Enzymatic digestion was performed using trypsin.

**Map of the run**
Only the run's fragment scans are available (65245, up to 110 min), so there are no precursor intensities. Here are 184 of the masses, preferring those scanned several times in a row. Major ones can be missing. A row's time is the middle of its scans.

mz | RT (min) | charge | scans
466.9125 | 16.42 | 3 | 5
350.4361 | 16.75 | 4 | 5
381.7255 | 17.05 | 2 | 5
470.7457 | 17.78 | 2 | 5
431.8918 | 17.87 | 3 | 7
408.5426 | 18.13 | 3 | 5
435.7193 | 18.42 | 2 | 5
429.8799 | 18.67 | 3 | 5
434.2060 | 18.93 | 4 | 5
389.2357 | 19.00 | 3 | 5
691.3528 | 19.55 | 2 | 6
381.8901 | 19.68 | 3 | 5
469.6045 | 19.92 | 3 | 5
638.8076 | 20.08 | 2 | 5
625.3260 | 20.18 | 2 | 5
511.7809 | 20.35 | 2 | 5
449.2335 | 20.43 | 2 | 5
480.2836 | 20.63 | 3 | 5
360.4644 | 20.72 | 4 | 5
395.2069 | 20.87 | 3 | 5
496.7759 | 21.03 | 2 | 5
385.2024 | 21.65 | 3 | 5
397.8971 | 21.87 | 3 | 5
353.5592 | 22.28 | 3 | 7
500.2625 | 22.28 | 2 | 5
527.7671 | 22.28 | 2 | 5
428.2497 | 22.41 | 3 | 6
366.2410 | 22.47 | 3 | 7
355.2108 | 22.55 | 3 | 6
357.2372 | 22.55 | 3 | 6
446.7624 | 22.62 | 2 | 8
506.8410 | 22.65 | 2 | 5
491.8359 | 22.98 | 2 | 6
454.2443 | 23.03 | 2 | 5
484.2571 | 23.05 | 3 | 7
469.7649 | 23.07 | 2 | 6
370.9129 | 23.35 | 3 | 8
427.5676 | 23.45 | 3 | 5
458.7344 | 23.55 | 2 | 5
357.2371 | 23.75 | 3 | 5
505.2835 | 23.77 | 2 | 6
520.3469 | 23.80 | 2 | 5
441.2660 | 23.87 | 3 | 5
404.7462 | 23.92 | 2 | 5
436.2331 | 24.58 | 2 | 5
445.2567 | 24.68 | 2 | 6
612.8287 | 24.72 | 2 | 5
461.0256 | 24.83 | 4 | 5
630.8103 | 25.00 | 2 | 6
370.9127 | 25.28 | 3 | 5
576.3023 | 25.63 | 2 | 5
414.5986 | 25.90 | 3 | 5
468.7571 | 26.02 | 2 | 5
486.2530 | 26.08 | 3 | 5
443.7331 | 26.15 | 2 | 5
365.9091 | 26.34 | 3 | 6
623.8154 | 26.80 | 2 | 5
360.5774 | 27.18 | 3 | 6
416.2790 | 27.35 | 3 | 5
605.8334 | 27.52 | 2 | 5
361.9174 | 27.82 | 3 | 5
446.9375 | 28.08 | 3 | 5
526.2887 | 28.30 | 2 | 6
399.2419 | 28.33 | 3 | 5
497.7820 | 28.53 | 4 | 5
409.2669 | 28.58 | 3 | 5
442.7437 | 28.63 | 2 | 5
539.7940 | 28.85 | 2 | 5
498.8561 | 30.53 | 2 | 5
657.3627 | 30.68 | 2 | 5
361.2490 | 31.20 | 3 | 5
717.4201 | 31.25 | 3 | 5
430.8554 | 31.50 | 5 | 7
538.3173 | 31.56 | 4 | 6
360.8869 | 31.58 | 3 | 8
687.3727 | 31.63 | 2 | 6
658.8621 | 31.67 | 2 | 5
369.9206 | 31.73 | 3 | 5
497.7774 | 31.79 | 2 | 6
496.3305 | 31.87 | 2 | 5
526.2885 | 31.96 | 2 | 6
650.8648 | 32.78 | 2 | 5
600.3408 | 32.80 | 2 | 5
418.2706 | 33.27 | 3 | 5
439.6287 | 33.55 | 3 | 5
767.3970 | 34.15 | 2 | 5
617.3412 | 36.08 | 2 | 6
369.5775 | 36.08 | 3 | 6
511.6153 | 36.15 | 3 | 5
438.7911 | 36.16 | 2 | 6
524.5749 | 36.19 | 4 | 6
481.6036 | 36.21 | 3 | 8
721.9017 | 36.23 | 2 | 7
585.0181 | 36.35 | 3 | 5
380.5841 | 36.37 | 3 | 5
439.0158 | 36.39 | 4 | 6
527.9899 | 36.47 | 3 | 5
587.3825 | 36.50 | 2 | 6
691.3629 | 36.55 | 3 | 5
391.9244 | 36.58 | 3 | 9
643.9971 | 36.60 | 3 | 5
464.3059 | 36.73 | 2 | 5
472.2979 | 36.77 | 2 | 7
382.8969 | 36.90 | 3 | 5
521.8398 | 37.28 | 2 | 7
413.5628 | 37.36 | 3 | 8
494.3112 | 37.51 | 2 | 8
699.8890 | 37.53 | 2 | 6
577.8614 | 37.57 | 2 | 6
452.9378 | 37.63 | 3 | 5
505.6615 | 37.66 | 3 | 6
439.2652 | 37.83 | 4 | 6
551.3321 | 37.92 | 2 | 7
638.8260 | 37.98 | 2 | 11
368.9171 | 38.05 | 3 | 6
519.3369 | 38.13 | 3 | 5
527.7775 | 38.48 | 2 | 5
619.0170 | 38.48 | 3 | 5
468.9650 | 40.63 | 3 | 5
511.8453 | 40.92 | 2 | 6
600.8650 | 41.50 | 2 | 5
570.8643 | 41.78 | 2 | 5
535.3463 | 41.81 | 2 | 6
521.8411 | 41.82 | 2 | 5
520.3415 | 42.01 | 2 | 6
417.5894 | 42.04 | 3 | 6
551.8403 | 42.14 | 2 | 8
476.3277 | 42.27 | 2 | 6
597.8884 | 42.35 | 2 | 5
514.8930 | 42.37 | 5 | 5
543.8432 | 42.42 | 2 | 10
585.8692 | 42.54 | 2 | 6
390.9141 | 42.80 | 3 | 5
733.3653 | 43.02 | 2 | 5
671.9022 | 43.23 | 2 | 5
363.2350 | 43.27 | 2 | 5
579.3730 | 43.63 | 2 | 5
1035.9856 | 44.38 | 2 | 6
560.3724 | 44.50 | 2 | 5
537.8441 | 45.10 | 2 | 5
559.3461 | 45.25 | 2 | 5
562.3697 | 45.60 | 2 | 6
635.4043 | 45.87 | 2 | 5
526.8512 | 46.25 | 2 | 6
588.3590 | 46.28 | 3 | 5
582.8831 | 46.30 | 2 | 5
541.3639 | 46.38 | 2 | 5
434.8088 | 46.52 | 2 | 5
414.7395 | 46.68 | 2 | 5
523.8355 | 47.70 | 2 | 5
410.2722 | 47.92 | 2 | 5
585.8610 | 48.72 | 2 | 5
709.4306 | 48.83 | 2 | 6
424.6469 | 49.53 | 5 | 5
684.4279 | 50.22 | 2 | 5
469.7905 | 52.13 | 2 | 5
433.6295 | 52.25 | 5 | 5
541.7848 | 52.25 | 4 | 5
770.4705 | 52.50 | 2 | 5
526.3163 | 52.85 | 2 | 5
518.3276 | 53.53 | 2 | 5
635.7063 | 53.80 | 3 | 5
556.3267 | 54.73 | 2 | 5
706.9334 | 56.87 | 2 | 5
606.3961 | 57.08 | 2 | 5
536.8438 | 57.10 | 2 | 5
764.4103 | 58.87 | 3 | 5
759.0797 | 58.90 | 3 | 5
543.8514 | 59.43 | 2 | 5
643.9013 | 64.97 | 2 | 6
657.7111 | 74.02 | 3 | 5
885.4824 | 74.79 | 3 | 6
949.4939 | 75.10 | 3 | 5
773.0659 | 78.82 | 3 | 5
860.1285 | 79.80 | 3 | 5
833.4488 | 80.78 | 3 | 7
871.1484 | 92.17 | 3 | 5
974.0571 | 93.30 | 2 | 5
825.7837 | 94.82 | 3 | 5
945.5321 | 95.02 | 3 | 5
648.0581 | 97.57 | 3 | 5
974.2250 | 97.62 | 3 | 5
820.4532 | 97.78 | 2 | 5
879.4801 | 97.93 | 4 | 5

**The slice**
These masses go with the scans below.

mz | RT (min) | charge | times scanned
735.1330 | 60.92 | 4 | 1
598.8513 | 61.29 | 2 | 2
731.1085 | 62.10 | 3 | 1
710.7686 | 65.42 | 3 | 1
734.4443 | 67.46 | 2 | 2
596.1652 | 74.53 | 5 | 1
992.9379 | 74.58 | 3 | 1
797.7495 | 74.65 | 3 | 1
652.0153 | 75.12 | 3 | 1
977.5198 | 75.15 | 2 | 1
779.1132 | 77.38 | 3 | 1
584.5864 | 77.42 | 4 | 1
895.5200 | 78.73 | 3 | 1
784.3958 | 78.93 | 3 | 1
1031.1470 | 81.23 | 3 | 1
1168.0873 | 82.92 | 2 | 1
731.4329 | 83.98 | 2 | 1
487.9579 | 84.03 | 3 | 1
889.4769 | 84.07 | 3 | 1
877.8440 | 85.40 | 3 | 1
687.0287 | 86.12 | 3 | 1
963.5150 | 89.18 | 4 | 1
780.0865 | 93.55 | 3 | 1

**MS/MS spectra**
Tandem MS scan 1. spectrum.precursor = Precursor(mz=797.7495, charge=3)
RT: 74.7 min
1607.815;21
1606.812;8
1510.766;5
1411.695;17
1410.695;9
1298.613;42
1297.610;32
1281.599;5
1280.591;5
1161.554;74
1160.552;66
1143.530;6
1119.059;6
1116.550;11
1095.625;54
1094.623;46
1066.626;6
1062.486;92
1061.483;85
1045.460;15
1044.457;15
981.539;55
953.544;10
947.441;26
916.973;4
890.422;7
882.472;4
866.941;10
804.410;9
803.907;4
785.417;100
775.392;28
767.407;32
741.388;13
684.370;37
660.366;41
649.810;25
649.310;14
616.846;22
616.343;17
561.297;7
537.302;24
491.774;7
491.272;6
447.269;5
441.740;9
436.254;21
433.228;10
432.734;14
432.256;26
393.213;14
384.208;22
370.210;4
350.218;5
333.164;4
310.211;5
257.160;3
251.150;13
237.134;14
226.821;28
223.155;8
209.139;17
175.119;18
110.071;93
Interpreted peaks:
  175.119 y1 +R
  432.256 y4 +SAV
  561.297 y5 +E
  660.366 y6 +V
  775.392 y7 +D
  890.422 y8 +D
  947.441 y9 +G
  1061.483 y10 +N
  1160.552 y11 +V
  1297.610 y12 +H
  649.310 y12++
  1410.695 y13 +L
  1606.812 y15 +PV
  803.907 y15++
  436.254 b1 +(+304.21)-M
  537.302 b2 +T
  684.370 b3 +F
  785.417 b4 +T
  882.472 b5 +P
  981.539 b6 +V
  1094.623 b7 +L
  616.343 b8++ +H
  257.160 y2-NH3
  1044.457 y10-NH3
  1143.530 y11-NH3
  1280.591 y12-NH3
  767.407 b4-H2O
  953.544 a6
  1066.626 a7
  209.139 internal HV-CO
  223.155 internal LH-CO
  237.134 internal HV
  251.150 internal LH
  310.211 internal PVL
  350.218 internal VLH
  447.269 internal PVLH
  110.071 immonium H
  616.846 b8++ M+1
  1045.460 y10-NH3 M+1
  1062.486 y10 M+1
  1095.625 b7 M+1
  1161.554 y11 M+1
  1281.599 y12-NH3 M+1
  1298.613 y12 M+1
Putative IDs: {"(+304.21)-MTFTPVLHVNGDDVESAVR": 0.99}

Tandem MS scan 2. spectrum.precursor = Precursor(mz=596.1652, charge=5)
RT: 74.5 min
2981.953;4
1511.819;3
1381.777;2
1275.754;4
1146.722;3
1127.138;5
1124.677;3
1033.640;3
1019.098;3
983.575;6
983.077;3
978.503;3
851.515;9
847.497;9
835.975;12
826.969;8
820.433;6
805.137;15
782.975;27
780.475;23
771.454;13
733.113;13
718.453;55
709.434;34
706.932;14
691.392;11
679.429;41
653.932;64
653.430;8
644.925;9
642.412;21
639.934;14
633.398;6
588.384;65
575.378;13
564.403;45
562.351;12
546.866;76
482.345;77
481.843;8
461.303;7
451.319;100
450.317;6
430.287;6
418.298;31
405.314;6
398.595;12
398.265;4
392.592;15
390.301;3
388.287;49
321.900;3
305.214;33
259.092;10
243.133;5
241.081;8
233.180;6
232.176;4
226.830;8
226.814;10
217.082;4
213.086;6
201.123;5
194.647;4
Interpreted peaks:
  451.319 y1 +K(+304.21)
  564.403 y2 +I
  679.429 y3 +D
  780.475 y4 +T
  851.515 y5 +A
  642.412 y6++ +K(+304.21)
  706.932 y7++ +E
  771.454 y8++ +E
  835.975 y9++ +E
  418.298 b1 +(+304.21)-L
  482.345 b3++ +LK(+304.21)
  546.866 b4++ +E
  653.932 b6++ +TL
  718.453 b7++ +E
  782.975 b8++ +E
  847.497 b9++ +E
  709.434 b10+++ +K(+304.21)
  733.113 b11+++ +A
  805.137 b13+++ +TD
  826.969 y9-H2O++
  588.384 b5-H2O++
  644.925 b6-H2O++
  390.301 a1
  217.082 internal TD
  241.081 internal EE-H2O
  243.133 internal LE
  259.092 internal EE
  562.351 internal K(+304.21)E
  691.392 internal EEK(+304.21)
  820.433 internal EEEK(+304.21)
  305.214 cleaved tag
Putative IDs: {"(+304.21)-LLK(+304.21)ETLEEEK(+304.21)ATDIK(+304.21)": 0.99}

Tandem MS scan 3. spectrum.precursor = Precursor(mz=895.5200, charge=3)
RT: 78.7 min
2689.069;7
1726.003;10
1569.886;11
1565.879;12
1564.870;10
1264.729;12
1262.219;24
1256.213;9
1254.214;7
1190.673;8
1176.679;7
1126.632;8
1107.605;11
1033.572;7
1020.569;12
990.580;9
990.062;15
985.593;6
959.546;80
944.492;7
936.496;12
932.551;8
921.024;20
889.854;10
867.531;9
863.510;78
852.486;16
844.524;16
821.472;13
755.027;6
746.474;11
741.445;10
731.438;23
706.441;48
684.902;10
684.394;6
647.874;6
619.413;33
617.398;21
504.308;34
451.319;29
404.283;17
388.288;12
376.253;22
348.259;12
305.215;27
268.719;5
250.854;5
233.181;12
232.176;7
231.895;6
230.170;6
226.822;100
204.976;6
Interpreted peaks:
  451.319 y1 +K(+304.21)
  619.413 y3 +PA
  706.441 y4 +S
  821.472 y5 +D
  936.496 y6 +D
  684.902 y7++ +K(+304.21)
  741.445 y8++ +L
  1726.003 y10 +PF
  863.510 y10++
  921.024 y11++ +D
  376.253 b1 +(+304.21)-A
  504.308 b2 +Q
  617.398 b3 +I
  731.438 b4 +N
  844.524 b5 +I
  959.546 b6 +D
  932.551 b11++
  990.062 b12++ +D
  1033.572 b13++ +S
  348.259 a1
  889.854 parent-NH3+++
  1020.569 internal PFLK(+304.21)DD
  305.215 cleaved tag
Putative IDs: {"(+304.21)-AQINIDPFLK(+304.21)DDSPAK(+304.21)": 0.99}

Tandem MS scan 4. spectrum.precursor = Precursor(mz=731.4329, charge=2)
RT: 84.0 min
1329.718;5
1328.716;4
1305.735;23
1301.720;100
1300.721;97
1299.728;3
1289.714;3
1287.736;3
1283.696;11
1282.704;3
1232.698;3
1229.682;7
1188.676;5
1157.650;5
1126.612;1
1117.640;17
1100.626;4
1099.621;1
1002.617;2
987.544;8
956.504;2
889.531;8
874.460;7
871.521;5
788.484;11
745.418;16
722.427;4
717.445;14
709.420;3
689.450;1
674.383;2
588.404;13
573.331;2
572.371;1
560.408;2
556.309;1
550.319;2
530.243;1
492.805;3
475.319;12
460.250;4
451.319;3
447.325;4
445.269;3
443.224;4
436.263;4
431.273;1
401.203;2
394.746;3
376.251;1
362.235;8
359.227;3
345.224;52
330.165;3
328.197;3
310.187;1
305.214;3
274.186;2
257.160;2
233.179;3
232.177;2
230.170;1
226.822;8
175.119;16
Interpreted peaks:
  175.119 y1 +R
  274.186 y2 +V
  345.224 y3 +A
  460.250 y4 +D
  573.331 y5 +L
  674.383 y6 +T
  745.418 y7 +A
  874.460 y8 +E
  987.544 y9 +I
  1100.626 y10 +L
  362.235 b1 +(+304.21)-G
  475.319 b2 +L
  588.404 b3 +I
  717.445 b4 +E
  788.484 b5 +A
  889.531 b6 +T
  1002.617 b7 +L
  1117.640 b8 +D
  1188.676 b9 +A
  1287.736 b10 +V
  257.160 y2-NH3
  328.197 y3-NH3
  443.224 y4-NH3
  556.309 y5-NH3
  871.521 b6-H2O
  1099.621 b8-H2O
  447.325 a2
  560.408 a3
  689.450 a4
  722.427 parent-H2O++
  330.165 internal TLD
  401.203 internal ATLD
  305.214 cleaved tag
Putative IDs: {"(+304.21)-GLIEATLDAVR": 0.99}

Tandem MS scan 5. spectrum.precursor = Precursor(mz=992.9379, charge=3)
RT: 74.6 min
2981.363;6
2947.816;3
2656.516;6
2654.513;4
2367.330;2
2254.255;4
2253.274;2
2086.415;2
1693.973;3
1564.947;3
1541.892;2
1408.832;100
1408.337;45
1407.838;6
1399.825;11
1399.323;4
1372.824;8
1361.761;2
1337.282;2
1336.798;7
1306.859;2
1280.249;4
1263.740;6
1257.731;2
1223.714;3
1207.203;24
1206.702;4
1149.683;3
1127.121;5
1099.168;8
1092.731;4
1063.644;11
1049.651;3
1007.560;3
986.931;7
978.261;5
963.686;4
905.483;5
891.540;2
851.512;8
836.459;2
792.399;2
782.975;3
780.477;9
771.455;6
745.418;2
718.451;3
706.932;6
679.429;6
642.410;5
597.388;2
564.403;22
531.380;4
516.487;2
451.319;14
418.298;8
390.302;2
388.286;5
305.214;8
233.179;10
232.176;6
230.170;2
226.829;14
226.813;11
The same neutral mass as scan 2, in a different charge state and at about the same time. Recurring here: scan 2's y1, y2, y3, y4, y5, y6++, y7++ and y8++.
Interpreted peaks:
  451.319 y1 +K(+304.21)
  564.403 y2 +I
  679.429 y3 +D
  780.477 y4 +T
  851.512 y5 +A
  642.410 y6++ +K(+304.21)
  706.932 y7++ +E
  1541.892 y8 +E
  771.455 y8++
  1007.560 y12++
  1223.714 y13++ +K(+304.21)
  1280.249 y14++ +L
  418.298 b1 +(+304.21)-L
  531.380 b2 +L
  963.686 b3 +K(+304.21)
  1092.731 b4 +E
  597.388 b5++ +T
  1306.859 b6 +L
  718.451 b7++ +E
  1564.947 b8 +E
  782.975 b8++
  1693.973 b9 +E
  1063.644 b10++ +K(+304.21)
  1099.168 b11++ +A
  1149.683 b12++ +T
  1207.203 b13++ +D
  1263.740 b14++ +I
  390.302 a1
  986.931 parent-H2O+++
  305.214 cleaved tag
Putative IDs: {"(+304.21)-LLK(+304.21)ETLEEEK(+304.21)ATDIK(+304.21)": 0.99}

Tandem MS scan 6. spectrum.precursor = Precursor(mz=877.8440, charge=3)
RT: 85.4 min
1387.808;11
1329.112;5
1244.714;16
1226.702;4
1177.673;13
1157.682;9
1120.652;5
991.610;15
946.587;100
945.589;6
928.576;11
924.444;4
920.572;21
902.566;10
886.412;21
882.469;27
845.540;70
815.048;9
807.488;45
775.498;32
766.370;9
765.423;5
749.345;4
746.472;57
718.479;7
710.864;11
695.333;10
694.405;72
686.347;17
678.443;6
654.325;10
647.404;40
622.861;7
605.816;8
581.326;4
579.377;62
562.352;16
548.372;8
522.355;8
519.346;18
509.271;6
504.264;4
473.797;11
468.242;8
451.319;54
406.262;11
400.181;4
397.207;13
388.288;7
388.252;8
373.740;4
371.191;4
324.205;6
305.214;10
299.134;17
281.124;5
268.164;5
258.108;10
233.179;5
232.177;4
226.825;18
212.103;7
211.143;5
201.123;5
Interpreted peaks:
  451.319 y1 +K(+304.21)
  579.377 y2 +Q
  694.405 y3 +D
  807.488 y4 +L
  920.572 y5 +L
  991.610 y6 +A
  1120.652 y7 +E
  1177.673 y8 +G
  1387.808 y10 +PL
  406.262 b1 +(+304.21)-T
  519.346 b2 +I
  647.404 b3 +Q
  746.472 b4 +V
  845.540 b5 +V
  946.587 b6 +T
  1157.682 b8 +PN
  1244.714 b9 +S
  562.352 y2-NH3
  902.566 y5-H2O
  928.576 b6-H2O
  1226.702 b9-H2O
  718.479 a4
  201.123 internal VT
  211.143 internal PL
  212.103 internal PN
  258.108 internal GEA
  268.164 internal PLG
  281.124 internal PNS-H2O
  299.134 internal PNS
  371.191 internal LGEA
  397.207 internal PLGE
  400.181 internal TPNS
  468.242 internal PLGEA
  509.271 internal PNSPL
  581.326 internal PLGEAL
  305.214 cleaved tag
Putative IDs: {"(+304.21)-TIQVVTPNSPLGEALLDQK(+304.21)": 0.99}

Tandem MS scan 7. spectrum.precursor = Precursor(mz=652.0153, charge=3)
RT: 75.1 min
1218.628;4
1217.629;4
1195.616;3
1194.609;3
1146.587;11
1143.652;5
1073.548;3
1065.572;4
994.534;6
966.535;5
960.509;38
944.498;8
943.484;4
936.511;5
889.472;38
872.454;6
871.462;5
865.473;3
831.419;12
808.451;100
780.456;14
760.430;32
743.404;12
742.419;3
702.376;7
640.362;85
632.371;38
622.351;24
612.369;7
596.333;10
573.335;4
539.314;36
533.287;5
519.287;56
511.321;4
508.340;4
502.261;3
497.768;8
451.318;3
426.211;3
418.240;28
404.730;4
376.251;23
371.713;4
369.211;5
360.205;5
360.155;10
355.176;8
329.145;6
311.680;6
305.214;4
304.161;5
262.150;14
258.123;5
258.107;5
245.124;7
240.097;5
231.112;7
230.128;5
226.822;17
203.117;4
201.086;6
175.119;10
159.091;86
Interpreted peaks:
  175.119 y1 +R
  262.150 y2 +S
  418.240 y4 +GV
  519.287 y5 +T
  632.371 y6 +I
  760.430 y7 +Q
  889.472 y8 +E
  960.509 y9 +A
  1146.587 y10 +W
  1217.629 y11 +A
  376.251 b1 +(+304.21)-A
  539.314 b2 +Y
  640.362 b3 +T
  808.451 b5 +PA
  994.534 b6 +W
  1065.572 b7 +A
  1194.609 b8 +E
  245.124 y2-NH3
  502.261 y5-NH3
  742.419 y7-H2O
  743.404 y7-NH3
  371.713 y7-H2O++
  871.462 y8-H2O
  872.454 y8-NH3
  943.484 y9-NH3
  622.351 b3-H2O
  511.321 a2
  612.369 a3
  780.456 a5
  966.535 a6
  201.086 internal AE
  230.128 internal AW-CO
  240.097 internal EQ-H2O
  258.107 internal EQ
  258.123 internal AW
  329.145 internal AEQ
  355.176 internal PAW
  426.211 internal PAWA
  159.091 immonium W
  305.214 cleaved tag
  1195.616 b8 M+1
  1218.628 y11 M+1
Putative IDs: {"(+304.21)-AYTPAWAEQITGVSR": 0.99}

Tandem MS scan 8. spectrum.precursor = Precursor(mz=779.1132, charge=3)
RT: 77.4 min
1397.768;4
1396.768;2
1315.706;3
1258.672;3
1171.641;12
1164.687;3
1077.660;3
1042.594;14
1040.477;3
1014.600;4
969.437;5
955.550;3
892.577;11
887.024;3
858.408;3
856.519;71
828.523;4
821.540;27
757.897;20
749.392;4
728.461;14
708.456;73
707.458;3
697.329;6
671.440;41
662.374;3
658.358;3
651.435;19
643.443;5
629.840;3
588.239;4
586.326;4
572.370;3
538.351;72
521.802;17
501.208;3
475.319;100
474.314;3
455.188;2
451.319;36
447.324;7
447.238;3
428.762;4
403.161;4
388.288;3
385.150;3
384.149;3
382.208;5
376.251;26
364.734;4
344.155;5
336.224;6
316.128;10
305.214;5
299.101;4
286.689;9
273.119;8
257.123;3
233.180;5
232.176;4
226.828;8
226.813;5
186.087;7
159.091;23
Interpreted peaks:
  451.319 y1 +K(+304.21)
  538.351 y2 +S
  651.435 y3 +L
  708.456 y4 +G
  821.540 y5 +L
  892.577 y6 +A
  1077.660 y8 +GQ
  1164.687 y9 +S
  376.251 b1 +(+304.21)-A
  475.319 b2 +V
  572.370 b3 +P
  671.440 b4 +V
  728.461 b5 +G
  856.519 b6 +Q
  1042.594 b7 +W
  1171.641 b8 +E
  1258.672 b9 +S
  1315.706 b10 +G
  447.324 a2
  643.443 a4
  828.523 a6
  1014.600 a7
  186.087 internal GQ
  257.123 internal GQA
  273.119 internal SGQ
  316.128 internal WE
  344.155 internal SGQA
  382.208 internal PVGQ
  385.150 internal WES-H2O
  403.161 internal WES
  501.208 internal GQWE
  697.329 internal PVGQWE
  159.091 immonium W
  305.214 cleaved tag
Putative IDs: {"(+304.21)-AVPVGQWESGQALGLSK(+304.21)": 0.99}

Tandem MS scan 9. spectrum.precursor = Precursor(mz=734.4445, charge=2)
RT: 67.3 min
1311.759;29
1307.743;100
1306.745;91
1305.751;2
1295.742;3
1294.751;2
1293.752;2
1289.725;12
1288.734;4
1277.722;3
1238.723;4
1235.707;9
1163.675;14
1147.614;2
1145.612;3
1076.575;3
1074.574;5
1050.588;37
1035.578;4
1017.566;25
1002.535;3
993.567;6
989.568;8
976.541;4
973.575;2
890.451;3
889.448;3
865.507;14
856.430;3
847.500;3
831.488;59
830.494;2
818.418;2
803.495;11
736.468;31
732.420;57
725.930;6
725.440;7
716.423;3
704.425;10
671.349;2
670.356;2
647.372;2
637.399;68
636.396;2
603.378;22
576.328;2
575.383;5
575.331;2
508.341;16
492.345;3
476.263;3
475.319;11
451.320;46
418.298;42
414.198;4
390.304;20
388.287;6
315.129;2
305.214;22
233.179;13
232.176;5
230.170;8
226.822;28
Interpreted peaks:
  451.320 y1 +K(+304.21)
  637.399 y2 +W
  736.468 y3 +V
  865.507 y4 +E
  993.567 y5 +Q
  1050.588 y6 +G
  418.298 b1 +(+304.21)-L
  475.319 b2 +G
  603.378 b3 +Q
  732.420 b4 +E
  831.488 b5 +V
  1017.566 b6 +W
  847.500 y4-H2O
  976.541 y5-NH3
  390.304 a1
  575.383 a3
  704.425 a4
  803.495 a5
  989.568 a6
  725.440 parent-H2O++
  725.930 parent-NH3++
  315.129 internal GQE
  414.198 internal GQEV
  305.214 cleaved tag
Putative IDs: {"(+304.21)-LGQEVWK(+304.21)": 0.99}

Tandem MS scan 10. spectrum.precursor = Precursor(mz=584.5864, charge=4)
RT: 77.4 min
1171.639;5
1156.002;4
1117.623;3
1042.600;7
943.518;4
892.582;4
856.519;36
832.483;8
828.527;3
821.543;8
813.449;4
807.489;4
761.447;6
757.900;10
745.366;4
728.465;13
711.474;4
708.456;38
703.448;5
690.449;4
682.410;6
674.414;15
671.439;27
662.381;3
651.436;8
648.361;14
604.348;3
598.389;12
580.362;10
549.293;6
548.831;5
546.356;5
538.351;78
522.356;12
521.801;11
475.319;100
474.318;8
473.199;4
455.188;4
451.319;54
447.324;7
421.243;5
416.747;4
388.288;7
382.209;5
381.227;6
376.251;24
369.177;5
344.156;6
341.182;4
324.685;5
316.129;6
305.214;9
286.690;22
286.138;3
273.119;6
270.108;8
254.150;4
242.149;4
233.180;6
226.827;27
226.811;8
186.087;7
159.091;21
The same neutral mass as scan 8, in a different charge state and at about the same time. The peaks in common include scan 8's b7, b8, y1, y2, y3, y4, y5 and y6.
Interpreted peaks:
  451.319 y1 +K(+304.21)
  538.351 y2 +S
  651.436 y3 +L
  708.456 y4 +G
  821.543 y5 +L
  892.582 y6 +A
  376.251 b1 +(+304.21)-A
  475.319 b2 +V
  671.439 b4 +PV
  728.465 b5 +G
  856.519 b6 +Q
  1042.600 b7 +W
  1171.639 b8 +E
  690.449 y4-H2O
  447.324 a2
  828.527 a6
  186.087 internal GQ
  242.149 internal ALG
  254.150 internal PVG
  273.119 internal SGQ
  316.129 internal WE
  344.156 internal SGQA
  382.209 internal PVGQ
  159.091 immonium W
  305.214 cleaved tag
Putative IDs: {"(+304.21)-AVPVGQWESGQALGLSK(+304.21)": 0.99}

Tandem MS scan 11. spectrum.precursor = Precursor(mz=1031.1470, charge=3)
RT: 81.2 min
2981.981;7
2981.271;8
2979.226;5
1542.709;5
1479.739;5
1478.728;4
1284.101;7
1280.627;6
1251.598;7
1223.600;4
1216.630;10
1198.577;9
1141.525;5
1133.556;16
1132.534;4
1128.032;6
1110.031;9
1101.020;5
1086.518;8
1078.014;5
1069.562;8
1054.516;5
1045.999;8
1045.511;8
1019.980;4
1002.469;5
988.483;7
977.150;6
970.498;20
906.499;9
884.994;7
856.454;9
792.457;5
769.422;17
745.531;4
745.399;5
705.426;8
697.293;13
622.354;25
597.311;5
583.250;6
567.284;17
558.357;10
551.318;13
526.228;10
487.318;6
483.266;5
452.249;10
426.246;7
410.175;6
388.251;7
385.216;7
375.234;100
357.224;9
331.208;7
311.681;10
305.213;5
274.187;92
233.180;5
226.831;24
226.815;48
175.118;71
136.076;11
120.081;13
Interpreted peaks:
  175.118 y1 +R
  274.187 y2 +V
  375.234 y3 +T
  526.228 y4 +C(+47.98)
  583.250 y5 +G
  697.293 y6 +N
  452.249 b1 +(+304.21)-M(+15.99)
  551.318 b2 +V
  622.354 b3 +A
  769.422 b4 +F
  856.454 b5 +S
  970.498 b6 +N
  1133.556 b7 +Y
  1280.627 b8 +F
  1141.525 b17++
  357.224 y3-H2O
  487.318 b2-CH4SO
  558.357 b3-CH4SO
  705.426 b4-CH4SO
  792.457 b5-CH4SO
  906.499 b6-CH4SO
  1069.562 b7-CH4SO
  1216.630 b8-CH4SO
  1478.728 b10-CH4SO
  410.175 internal QGHS
  120.081 immonium F
  136.076 immonium Y
  305.213 cleaved tag
  1479.739 b10-CH4SO M+1
Putative IDs: {"(+304.21)-M(+15.99)VAFSNYFFDTTQGHSQINGC(+47.98)TVR": 0.90}

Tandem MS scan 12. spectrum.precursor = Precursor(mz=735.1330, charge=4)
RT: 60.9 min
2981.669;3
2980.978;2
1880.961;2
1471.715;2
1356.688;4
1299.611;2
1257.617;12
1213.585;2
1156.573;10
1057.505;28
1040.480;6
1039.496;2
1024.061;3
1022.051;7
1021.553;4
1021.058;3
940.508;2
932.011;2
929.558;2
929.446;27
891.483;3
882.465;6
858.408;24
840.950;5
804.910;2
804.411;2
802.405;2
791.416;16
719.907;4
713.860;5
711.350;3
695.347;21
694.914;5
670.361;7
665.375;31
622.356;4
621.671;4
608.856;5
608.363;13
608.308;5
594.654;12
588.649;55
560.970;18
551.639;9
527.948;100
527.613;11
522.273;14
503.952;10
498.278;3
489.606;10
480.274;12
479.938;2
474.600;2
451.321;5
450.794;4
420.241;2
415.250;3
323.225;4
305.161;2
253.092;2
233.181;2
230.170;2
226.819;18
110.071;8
Interpreted peaks:
  608.308 y5
  695.347 y6 +S
  858.408 y7 +Y
  929.446 y8 +A
  1057.505 y9 +Q
  1156.573 y10 +V
  1257.617 y11 +T
  1356.688 y12 +V
  1471.715 y13 +D
  450.794 b2++ +(+304.21)-K(+304.21)Y
  665.375 b5++ +WEN
  489.606 b6+++ +H
  791.416 b7++ +D
  527.948 b7+++
  840.950 b8++ +V
  560.970 b8+++
  891.483 b9++ +T
  594.654 b9+++
  670.361 b11+++ +VQ
  305.161 y2-NH3
  1039.496 y9-H2O
  1040.480 y9-NH3
  882.465 b9-H2O++
  932.011 b10-H2O++
  253.092 internal HD
  110.071 immonium H
Putative IDs: {"(+304.21)-K(+304.21)YWENHDVTVQAYSSAQFR": 0.99}

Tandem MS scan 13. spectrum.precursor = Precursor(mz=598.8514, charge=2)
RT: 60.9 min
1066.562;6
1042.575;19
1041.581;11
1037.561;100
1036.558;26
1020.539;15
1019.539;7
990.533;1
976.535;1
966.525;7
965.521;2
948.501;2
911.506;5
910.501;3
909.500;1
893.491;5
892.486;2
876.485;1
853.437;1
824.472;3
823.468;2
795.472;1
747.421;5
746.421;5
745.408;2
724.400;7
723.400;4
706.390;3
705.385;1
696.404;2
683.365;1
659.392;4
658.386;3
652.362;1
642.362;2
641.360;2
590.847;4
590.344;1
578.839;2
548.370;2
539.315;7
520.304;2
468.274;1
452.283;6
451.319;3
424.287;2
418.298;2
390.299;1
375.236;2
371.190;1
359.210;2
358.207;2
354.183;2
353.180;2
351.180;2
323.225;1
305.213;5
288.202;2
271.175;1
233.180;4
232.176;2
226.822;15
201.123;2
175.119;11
Interpreted peaks:
  175.119 y1 +R
  288.202 y2 +L
  375.236 y3 +S
  658.386 y6 +PSV
  452.283 b1 +(+304.21)-F
  539.315 b2 +S
  723.400 b4 +PS
  909.500 b6 +VS
  271.175 y2-NH3
  358.207 y3-NH3
  641.360 y6-NH3
  705.385 b4-H2O
  424.287 a1
  590.344 parent-NH3++
  305.213 cleaved tag
Putative IDs: {"(+304.21)-FSPSVSLR": 0.90}

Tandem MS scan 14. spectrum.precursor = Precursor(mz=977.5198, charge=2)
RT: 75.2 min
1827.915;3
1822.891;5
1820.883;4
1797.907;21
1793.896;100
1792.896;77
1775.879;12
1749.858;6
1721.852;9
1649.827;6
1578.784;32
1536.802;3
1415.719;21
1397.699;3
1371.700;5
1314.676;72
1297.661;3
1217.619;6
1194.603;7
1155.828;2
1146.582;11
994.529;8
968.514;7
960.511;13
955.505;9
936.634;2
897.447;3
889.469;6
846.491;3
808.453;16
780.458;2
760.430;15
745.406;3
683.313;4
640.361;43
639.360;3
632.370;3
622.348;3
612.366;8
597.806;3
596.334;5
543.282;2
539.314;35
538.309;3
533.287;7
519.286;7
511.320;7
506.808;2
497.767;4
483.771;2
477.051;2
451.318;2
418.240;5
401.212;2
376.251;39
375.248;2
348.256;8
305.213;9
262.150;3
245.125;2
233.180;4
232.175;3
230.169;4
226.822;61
Same neutral mass as scan 7, at another charge and at about the same time. Recurring here: that scan's y4, y5, y6, y7, y8, y9, y10 and y11.
Interpreted peaks:
  262.150 y2 +SR
  418.240 y4 +GV
  519.286 y5 +T
  632.370 y6 +I
  760.430 y7 +Q
  889.469 y8 +E
  960.511 y9 +A
  1146.582 y10 +W
  1217.619 y11 +A
  1314.676 y12 +P
  1415.719 y13 +T
  1578.784 y14 +Y
  376.251 b1 +(+304.21)-A
  539.314 b2 +Y
  640.361 b3 +T
  808.453 b5 +PA
  994.529 b6 +W
  1194.603 b8 +AE
  1536.802 b11 +QIT
  245.125 y2-NH3
  401.212 y4-NH3
  1297.661 y12-NH3
  1397.699 y13-H2O
  622.348 b3-H2O
  348.256 a1
  511.320 a2
  612.366 a3
  780.458 a5
  968.514 parent-H2O++
  683.313 internal PAWAEQ
  305.213 cleaved tag
Putative IDs: {"(+304.21)-AYTPAWAEQITGVSR": 0.99}

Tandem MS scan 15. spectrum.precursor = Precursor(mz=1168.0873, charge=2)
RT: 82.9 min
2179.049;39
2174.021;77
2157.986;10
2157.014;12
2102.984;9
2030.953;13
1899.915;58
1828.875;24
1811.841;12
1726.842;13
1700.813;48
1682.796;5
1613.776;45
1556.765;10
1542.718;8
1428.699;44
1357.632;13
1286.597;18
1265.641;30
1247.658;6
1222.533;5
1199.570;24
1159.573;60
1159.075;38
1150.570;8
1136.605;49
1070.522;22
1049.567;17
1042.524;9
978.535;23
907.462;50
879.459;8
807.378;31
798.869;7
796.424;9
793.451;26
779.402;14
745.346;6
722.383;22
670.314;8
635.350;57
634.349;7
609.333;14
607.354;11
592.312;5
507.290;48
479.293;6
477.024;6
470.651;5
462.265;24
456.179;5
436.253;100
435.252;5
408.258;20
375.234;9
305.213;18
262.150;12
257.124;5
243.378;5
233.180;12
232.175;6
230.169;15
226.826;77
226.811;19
Interpreted peaks:
  262.150 y2 +SR
  375.234 y3 +L
  462.265 y4 +S
  609.333 y5 +F
  793.451 y7 +AL
  978.535 y9 +AN
  1049.567 y10 +A
  1136.605 y11 +S
  1265.641 y12 +E
  1556.765 y14 +QY
  1700.813 y16 +SG
  1828.875 y17 +Q
  1899.915 y18 +A
  436.253 b1 +(+304.21)-M
  507.290 b2 +A
  635.350 b3 +Q
  722.383 b4 +S
  779.402 b5 +G
  907.462 b6 +Q
  1070.522 b7 +Y
  1199.570 b8 +E
  1286.597 b9 +S
  1357.632 b10 +A
  1542.718 b12 +AN
  1726.842 b14 +AL
  592.312 y5-NH3
  1682.796 y16-H2O
  1811.841 y17-NH3
  408.258 a1
  479.293 a2
  607.354 a3
  1042.524 a7
  1159.075 parent-H2O++
  1159.573 parent-NH3++
  257.124 internal AAN
  305.213 cleaved tag
Putative IDs: {"(+304.21)-MAQSGQYESAANALFSLSR": 0.99}

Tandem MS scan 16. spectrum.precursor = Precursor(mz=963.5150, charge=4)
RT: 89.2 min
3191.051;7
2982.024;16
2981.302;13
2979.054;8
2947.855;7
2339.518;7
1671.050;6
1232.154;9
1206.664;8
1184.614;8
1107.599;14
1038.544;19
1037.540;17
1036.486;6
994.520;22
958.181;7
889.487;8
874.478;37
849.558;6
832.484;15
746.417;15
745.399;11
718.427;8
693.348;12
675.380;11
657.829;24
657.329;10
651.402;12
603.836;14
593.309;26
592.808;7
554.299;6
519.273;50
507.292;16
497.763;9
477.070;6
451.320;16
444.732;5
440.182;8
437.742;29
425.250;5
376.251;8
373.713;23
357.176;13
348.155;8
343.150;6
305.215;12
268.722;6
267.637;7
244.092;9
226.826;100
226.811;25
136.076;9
Interpreted peaks:
  451.320 y1 +K(+304.21)
  651.402 y3 +EA
  994.520 b6
  1107.599 b7 +L
  1206.664 b8 +V
  1232.154 b16++
  136.076 immonium Y
  305.215 cleaved tag
Putative IDs: {"(+304.21)-FVNDVDLVYEVTSMNK(+304.21)PYYSAGVEAK(+304.21)": 0.60}

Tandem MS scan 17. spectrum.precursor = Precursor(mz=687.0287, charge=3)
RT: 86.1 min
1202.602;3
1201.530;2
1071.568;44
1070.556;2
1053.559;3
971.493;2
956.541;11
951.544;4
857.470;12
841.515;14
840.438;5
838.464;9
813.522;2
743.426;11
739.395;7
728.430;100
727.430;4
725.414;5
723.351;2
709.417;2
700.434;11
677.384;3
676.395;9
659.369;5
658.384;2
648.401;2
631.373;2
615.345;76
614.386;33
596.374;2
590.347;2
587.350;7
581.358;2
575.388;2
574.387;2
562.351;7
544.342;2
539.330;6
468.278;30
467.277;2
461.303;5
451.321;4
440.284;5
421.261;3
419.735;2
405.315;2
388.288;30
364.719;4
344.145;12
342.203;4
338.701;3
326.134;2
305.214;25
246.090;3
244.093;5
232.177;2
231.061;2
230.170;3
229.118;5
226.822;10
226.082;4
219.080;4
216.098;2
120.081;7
Interpreted peaks:
  614.386 y2 +K(+304.21)Y
  743.426 y3 +E
  857.470 y4 +N
  468.278 b1 +(+304.21)-Y
  615.345 b2 +F
  728.430 b3 +L
  841.515 b4 +L
  956.541 b5 +D
  1071.568 b6 +D
  1202.602 b7 +M
  596.374 y2-H2O
  725.414 y3-H2O
  840.438 y4-NH3
  1201.530 y7-NH3
  1053.559 b6-H2O
  440.284 a1
  587.350 a2
  700.434 a3
  813.522 a4
  216.098 internal NE-CO
  226.082 internal NE-H2O
  229.118 internal LD
  231.061 internal DD
  244.093 internal NE
  246.090 internal MN
  342.203 internal LLD
  344.145 internal LDD
  544.342 internal EK(+304.21)-H2O
  562.351 internal EK(+304.21)
  658.384 internal NEK(+304.21)-H2O
  676.395 internal NEK(+304.21)
  120.081 immonium F
  305.214 cleaved tag
Putative IDs: {"(+304.21)-YFLLDDMNEK(+304.21)Y": 0.99}

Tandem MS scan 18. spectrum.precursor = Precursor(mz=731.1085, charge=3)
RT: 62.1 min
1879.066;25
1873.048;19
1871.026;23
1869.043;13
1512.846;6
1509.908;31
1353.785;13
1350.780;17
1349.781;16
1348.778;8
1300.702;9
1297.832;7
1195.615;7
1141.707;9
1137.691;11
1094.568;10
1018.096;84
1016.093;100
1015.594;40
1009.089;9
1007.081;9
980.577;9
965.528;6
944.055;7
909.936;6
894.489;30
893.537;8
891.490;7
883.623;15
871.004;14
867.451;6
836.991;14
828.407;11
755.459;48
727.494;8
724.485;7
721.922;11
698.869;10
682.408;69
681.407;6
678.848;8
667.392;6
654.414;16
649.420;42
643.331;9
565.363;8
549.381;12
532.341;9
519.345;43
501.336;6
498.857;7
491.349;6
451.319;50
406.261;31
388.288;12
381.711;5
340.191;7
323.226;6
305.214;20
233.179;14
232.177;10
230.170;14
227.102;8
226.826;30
Interpreted peaks:
  451.319 y1 +K(+304.21)
  883.623 y2 +K(+304.21)
  549.381 y4++ +IT
  836.991 y8++
  1094.568 b6
  871.004 b9++ +ITK(+304.21)
  305.214 cleaved tag
Putative IDs: {"(+304.21)-DVYHQFITK(+304.21)K(+304.21)": 0.20, "(+304.21)-VARAVEEGARVALGGK(+304.21)": 0.10}
More than one peptide fits the precursor and some of the fragments.

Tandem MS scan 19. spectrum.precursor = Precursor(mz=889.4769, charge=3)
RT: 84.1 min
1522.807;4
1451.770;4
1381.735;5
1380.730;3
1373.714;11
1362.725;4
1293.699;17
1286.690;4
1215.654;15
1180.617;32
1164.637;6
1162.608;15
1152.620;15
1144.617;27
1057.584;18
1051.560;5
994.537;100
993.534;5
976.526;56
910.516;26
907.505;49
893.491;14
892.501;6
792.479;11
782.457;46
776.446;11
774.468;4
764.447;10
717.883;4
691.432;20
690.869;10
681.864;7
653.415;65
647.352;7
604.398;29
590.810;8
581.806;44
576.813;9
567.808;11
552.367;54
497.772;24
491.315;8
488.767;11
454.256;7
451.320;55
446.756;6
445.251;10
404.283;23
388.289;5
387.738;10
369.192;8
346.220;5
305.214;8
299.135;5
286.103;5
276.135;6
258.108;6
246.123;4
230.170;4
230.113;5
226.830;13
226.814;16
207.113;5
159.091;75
Interpreted peaks:
  451.320 y1 +K(+304.21)
  552.367 y2 +T
  653.415 y3 +T
  782.457 y4 +E
  910.516 y5 +Q
  1057.584 y6 +F
  1144.617 y7 +S
  1215.654 y8 +A
  1286.690 y9 +A
  1373.714 y10 +S
  404.283 b1 +(+304.21)-V
  491.315 b2 +S
  604.398 b3 +L
  691.432 b4 +S
  792.479 b5 +T
  907.505 b6 +D
  994.537 b7 +S
  1180.617 b8 +W
  1293.699 b9 +I
  1380.730 b10 +S
  1451.770 b11 +A
  1522.807 b12 +A
  764.447 y4-H2O
  892.501 y5-H2O
  893.491 y5-NH3
  446.756 y5-H2O++
  774.468 b5-H2O
  976.526 b7-H2O
  1162.608 b8-H2O
  1362.725 b10-H2O
  1152.620 a8
  230.113 internal SAA
  258.108 internal QE
  276.135 internal FQ
  159.091 immonium W
  305.214 cleaved tag
  1381.735 b10 M+1
Putative IDs: {"(+304.21)-VSLSTDSWISAASFQETTK(+304.21)": 0.99}

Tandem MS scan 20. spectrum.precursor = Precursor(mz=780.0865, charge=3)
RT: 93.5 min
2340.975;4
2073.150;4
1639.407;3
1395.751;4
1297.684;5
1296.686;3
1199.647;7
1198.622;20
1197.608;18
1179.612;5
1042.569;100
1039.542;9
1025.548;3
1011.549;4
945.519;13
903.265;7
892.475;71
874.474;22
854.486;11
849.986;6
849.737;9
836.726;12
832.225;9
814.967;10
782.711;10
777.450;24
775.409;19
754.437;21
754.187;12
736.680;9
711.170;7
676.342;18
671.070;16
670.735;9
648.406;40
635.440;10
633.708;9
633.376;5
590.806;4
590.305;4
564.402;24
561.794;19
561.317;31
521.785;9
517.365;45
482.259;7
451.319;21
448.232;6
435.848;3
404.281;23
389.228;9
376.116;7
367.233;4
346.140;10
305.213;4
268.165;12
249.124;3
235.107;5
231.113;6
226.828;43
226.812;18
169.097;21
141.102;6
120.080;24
Interpreted peaks:
  448.232 y4
  561.317 y5 +L
  676.342 y6 +D
  775.409 y7 +V
  874.474 y8 +V
  945.519 y9 +A
  1042.569 y10 +P
  521.785 y10++
  404.281 b1 +(+304.21)-V
  517.365 b2 +L
  648.406 b3 +M
  777.450 b4 +Q(+0.98)
  892.475 b5 +D
  1039.542 b6 +F
  1197.608 b8 +TG
  1296.686 b9 +V
  1025.548 y10-NH3
  1179.612 b8-H2O
  1011.549 a6
  141.102 internal PA-CO
  169.097 internal PA
  231.113 internal FT-H2O
  249.124 internal FT
  268.165 internal VPA
  367.233 internal VPAV
  376.116 internal MQ(+0.98)D
  482.259 internal PAVVD
  120.080 immonium F
  305.213 cleaved tag
Putative IDs: {"(+304.21)-VLMQ(+0.98)DFTGVPAVVDLAAMR": 0.99}

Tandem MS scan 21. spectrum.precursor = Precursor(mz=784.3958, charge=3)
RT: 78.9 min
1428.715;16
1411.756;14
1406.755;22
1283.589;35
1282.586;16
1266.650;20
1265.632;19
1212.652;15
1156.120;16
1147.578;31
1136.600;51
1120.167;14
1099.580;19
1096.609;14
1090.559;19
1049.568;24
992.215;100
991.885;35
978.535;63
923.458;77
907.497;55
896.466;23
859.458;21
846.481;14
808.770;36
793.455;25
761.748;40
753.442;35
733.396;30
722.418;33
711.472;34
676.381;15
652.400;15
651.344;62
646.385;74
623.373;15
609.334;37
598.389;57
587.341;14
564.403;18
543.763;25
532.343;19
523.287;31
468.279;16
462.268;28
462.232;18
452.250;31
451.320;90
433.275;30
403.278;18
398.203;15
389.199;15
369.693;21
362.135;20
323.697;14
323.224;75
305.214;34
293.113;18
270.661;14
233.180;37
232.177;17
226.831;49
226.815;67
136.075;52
Against scan 15, the neutral mass is about 16.01 Da heavier. Recurring here: that scan's y4, y5, y7, y9, y10, y11 and y12. Moved by the same mass: that scan's b1 to 452.250, b2 to 523.287, b3 to 651.344, b6 to 923.458.
Interpreted peaks:
  462.268 y4
  609.334 y5 +F
  722.418 y6 +L
  793.455 y7 +A
  907.497 y8 +N
  978.535 y9 +A
  1049.568 y10 +A
  1136.600 y11 +S
  1265.632 y12 +E
  1428.715 y13 +Y
  452.250 b1 +(+304.21)-M(+15.99)
  523.287 b2 +A
  651.344 b3 +Q
  923.458 b6 +SGQ
  859.458 b6-CH4SO
  136.075 immonium Y
  305.214 cleaved tag
Putative IDs: {"(+304.21)-M(+15.99)AQSGQYESAANALFSLSR": 0.90}

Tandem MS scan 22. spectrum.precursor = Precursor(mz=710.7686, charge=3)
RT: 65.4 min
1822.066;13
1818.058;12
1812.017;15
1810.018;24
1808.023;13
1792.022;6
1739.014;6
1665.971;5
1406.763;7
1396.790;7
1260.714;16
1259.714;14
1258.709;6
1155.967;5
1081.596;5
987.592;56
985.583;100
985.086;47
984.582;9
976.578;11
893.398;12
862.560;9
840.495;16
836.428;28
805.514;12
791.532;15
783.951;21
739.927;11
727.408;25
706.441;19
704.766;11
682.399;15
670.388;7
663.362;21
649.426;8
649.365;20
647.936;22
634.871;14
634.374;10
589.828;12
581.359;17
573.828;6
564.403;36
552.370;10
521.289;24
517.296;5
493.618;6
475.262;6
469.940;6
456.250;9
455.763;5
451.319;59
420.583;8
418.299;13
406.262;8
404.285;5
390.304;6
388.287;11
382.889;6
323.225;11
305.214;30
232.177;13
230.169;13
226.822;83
Interpreted peaks:
  451.319 y1 +K(+304.21)
  564.403 y2 +L
  791.532 y4 +NI
  862.560 y5 +A
  647.936 y6++ +K(+304.21)
  805.514 y9++ +LSD
  406.262 b1 +(+304.21)-T
  521.289 b2 +D
  634.374 b3 +L
  836.428 b5 +SD
  634.871 b6++ +K(+304.21)
  670.388 b7++ +A
  727.408 b8++ +N
  783.951 b9++ +I
  840.495 b10++ +L
  704.766 parent-H2O+++
  305.214 cleaved tag
Putative IDs: {"(+304.21)-TDLSDK(+304.21)ANILK(+304.21)": 0.99}

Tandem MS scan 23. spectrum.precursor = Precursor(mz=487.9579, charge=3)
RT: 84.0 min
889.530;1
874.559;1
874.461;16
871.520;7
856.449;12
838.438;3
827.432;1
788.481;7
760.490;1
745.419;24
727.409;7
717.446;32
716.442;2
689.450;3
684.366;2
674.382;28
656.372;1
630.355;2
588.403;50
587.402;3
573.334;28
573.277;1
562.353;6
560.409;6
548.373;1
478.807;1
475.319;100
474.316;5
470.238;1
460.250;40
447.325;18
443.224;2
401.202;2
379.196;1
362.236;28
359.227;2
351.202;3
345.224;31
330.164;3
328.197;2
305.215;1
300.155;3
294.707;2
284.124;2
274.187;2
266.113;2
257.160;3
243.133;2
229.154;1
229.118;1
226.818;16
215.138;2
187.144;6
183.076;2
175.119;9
The same neutral mass as scan 4, in a different charge state and at about the same time. Recurring here: that scan's y1, y2, y3, y4, y5, y6, y7 and y8.
Interpreted peaks:
  175.119 y1 +R
  274.187 y2 +V
  345.224 y3 +A
  460.250 y4 +D
  573.334 y5 +L
  674.382 y6 +T
  745.419 y7 +A
  874.461 y8 +E
  362.236 b1 +(+304.21)-G
  475.319 b2 +L
  588.403 b3 +I
  717.446 b4 +E
  788.481 b5 +A
  889.530 b6 +T
  257.160 y2-NH3
  328.197 y3-NH3
  443.224 y4-NH3
  656.372 y6-H2O
  727.409 y7-H2O
  856.449 y8-H2O
  871.520 b6-H2O
  447.325 a2
  560.409 a3
  689.450 a4
  760.490 a5
  187.144 internal TL-CO
  215.138 internal TL
  229.118 internal LD
  243.133 internal IE
  300.155 internal LDA
  330.164 internal TLD
  401.202 internal ATLD
  305.215 cleaved tag
Putative IDs: {"(+304.21)-GLIEATLDAVR": 0.99}

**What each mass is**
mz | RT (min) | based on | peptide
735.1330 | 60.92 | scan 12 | (+304.21)-K(+304.21)YWENHDVTVQAYSSAQFR
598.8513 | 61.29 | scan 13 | (+304.21)-FSPSVSLR
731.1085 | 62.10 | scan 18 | (+304.21)-DVYHQFITK(+304.21)K(+304.21) (only a guess)
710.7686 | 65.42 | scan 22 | (+304.21)-TDLSDK(+304.21)ANILK(+304.21)
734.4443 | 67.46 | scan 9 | (+304.21)-LGQEVWK(+304.21)
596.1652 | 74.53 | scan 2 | (+304.21)-LLK(+304.21)ETLEEEK(+304.21)ATDIK(+304.21)
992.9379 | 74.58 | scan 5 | (+304.21)-LLK(+304.21)ETLEEEK(+304.21)ATDIK(+304.21)
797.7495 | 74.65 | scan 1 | (+304.21)-MTFTPVLHVNGDDVESAVR
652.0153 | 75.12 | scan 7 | (+304.21)-AYTPAWAEQITGVSR
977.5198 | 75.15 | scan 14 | (+304.21)-AYTPAWAEQITGVSR
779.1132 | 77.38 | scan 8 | (+304.21)-AVPVGQWESGQALGLSK(+304.21)
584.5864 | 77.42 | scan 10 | (+304.21)-AVPVGQWESGQALGLSK(+304.21)
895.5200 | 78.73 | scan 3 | (+304.21)-AQINIDPFLK(+304.21)DDSPAK(+304.21)
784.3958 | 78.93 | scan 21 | (+304.21)-M(+15.99)AQSGQYESAANALFSLSR
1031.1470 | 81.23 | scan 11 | (+304.21)-M(+15.99)VAFSNYFFDTTQGHSQINGC(+47.98)TVR
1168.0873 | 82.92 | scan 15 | (+304.21)-MAQSGQYESAANALFSLSR
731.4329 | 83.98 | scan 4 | (+304.21)-GLIEATLDAVR
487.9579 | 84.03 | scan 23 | (+304.21)-GLIEATLDAVR
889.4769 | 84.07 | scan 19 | (+304.21)-VSLSTDSWISAASFQETTK(+304.21)
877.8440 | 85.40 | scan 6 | (+304.21)-TIQVVTPNSPLGEALLDQK(+304.21)
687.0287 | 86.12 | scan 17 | (+304.21)-YFLLDDMNEK(+304.21)Y
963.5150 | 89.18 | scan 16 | (+304.21)-FVNDVDLVYEVTSMNK(+304.21)PYYSAGVEAK(+304.21) (uncertain)
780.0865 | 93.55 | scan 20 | (+304.21)-VLMQ(+0.98)DFTGVPAVVDLAAMR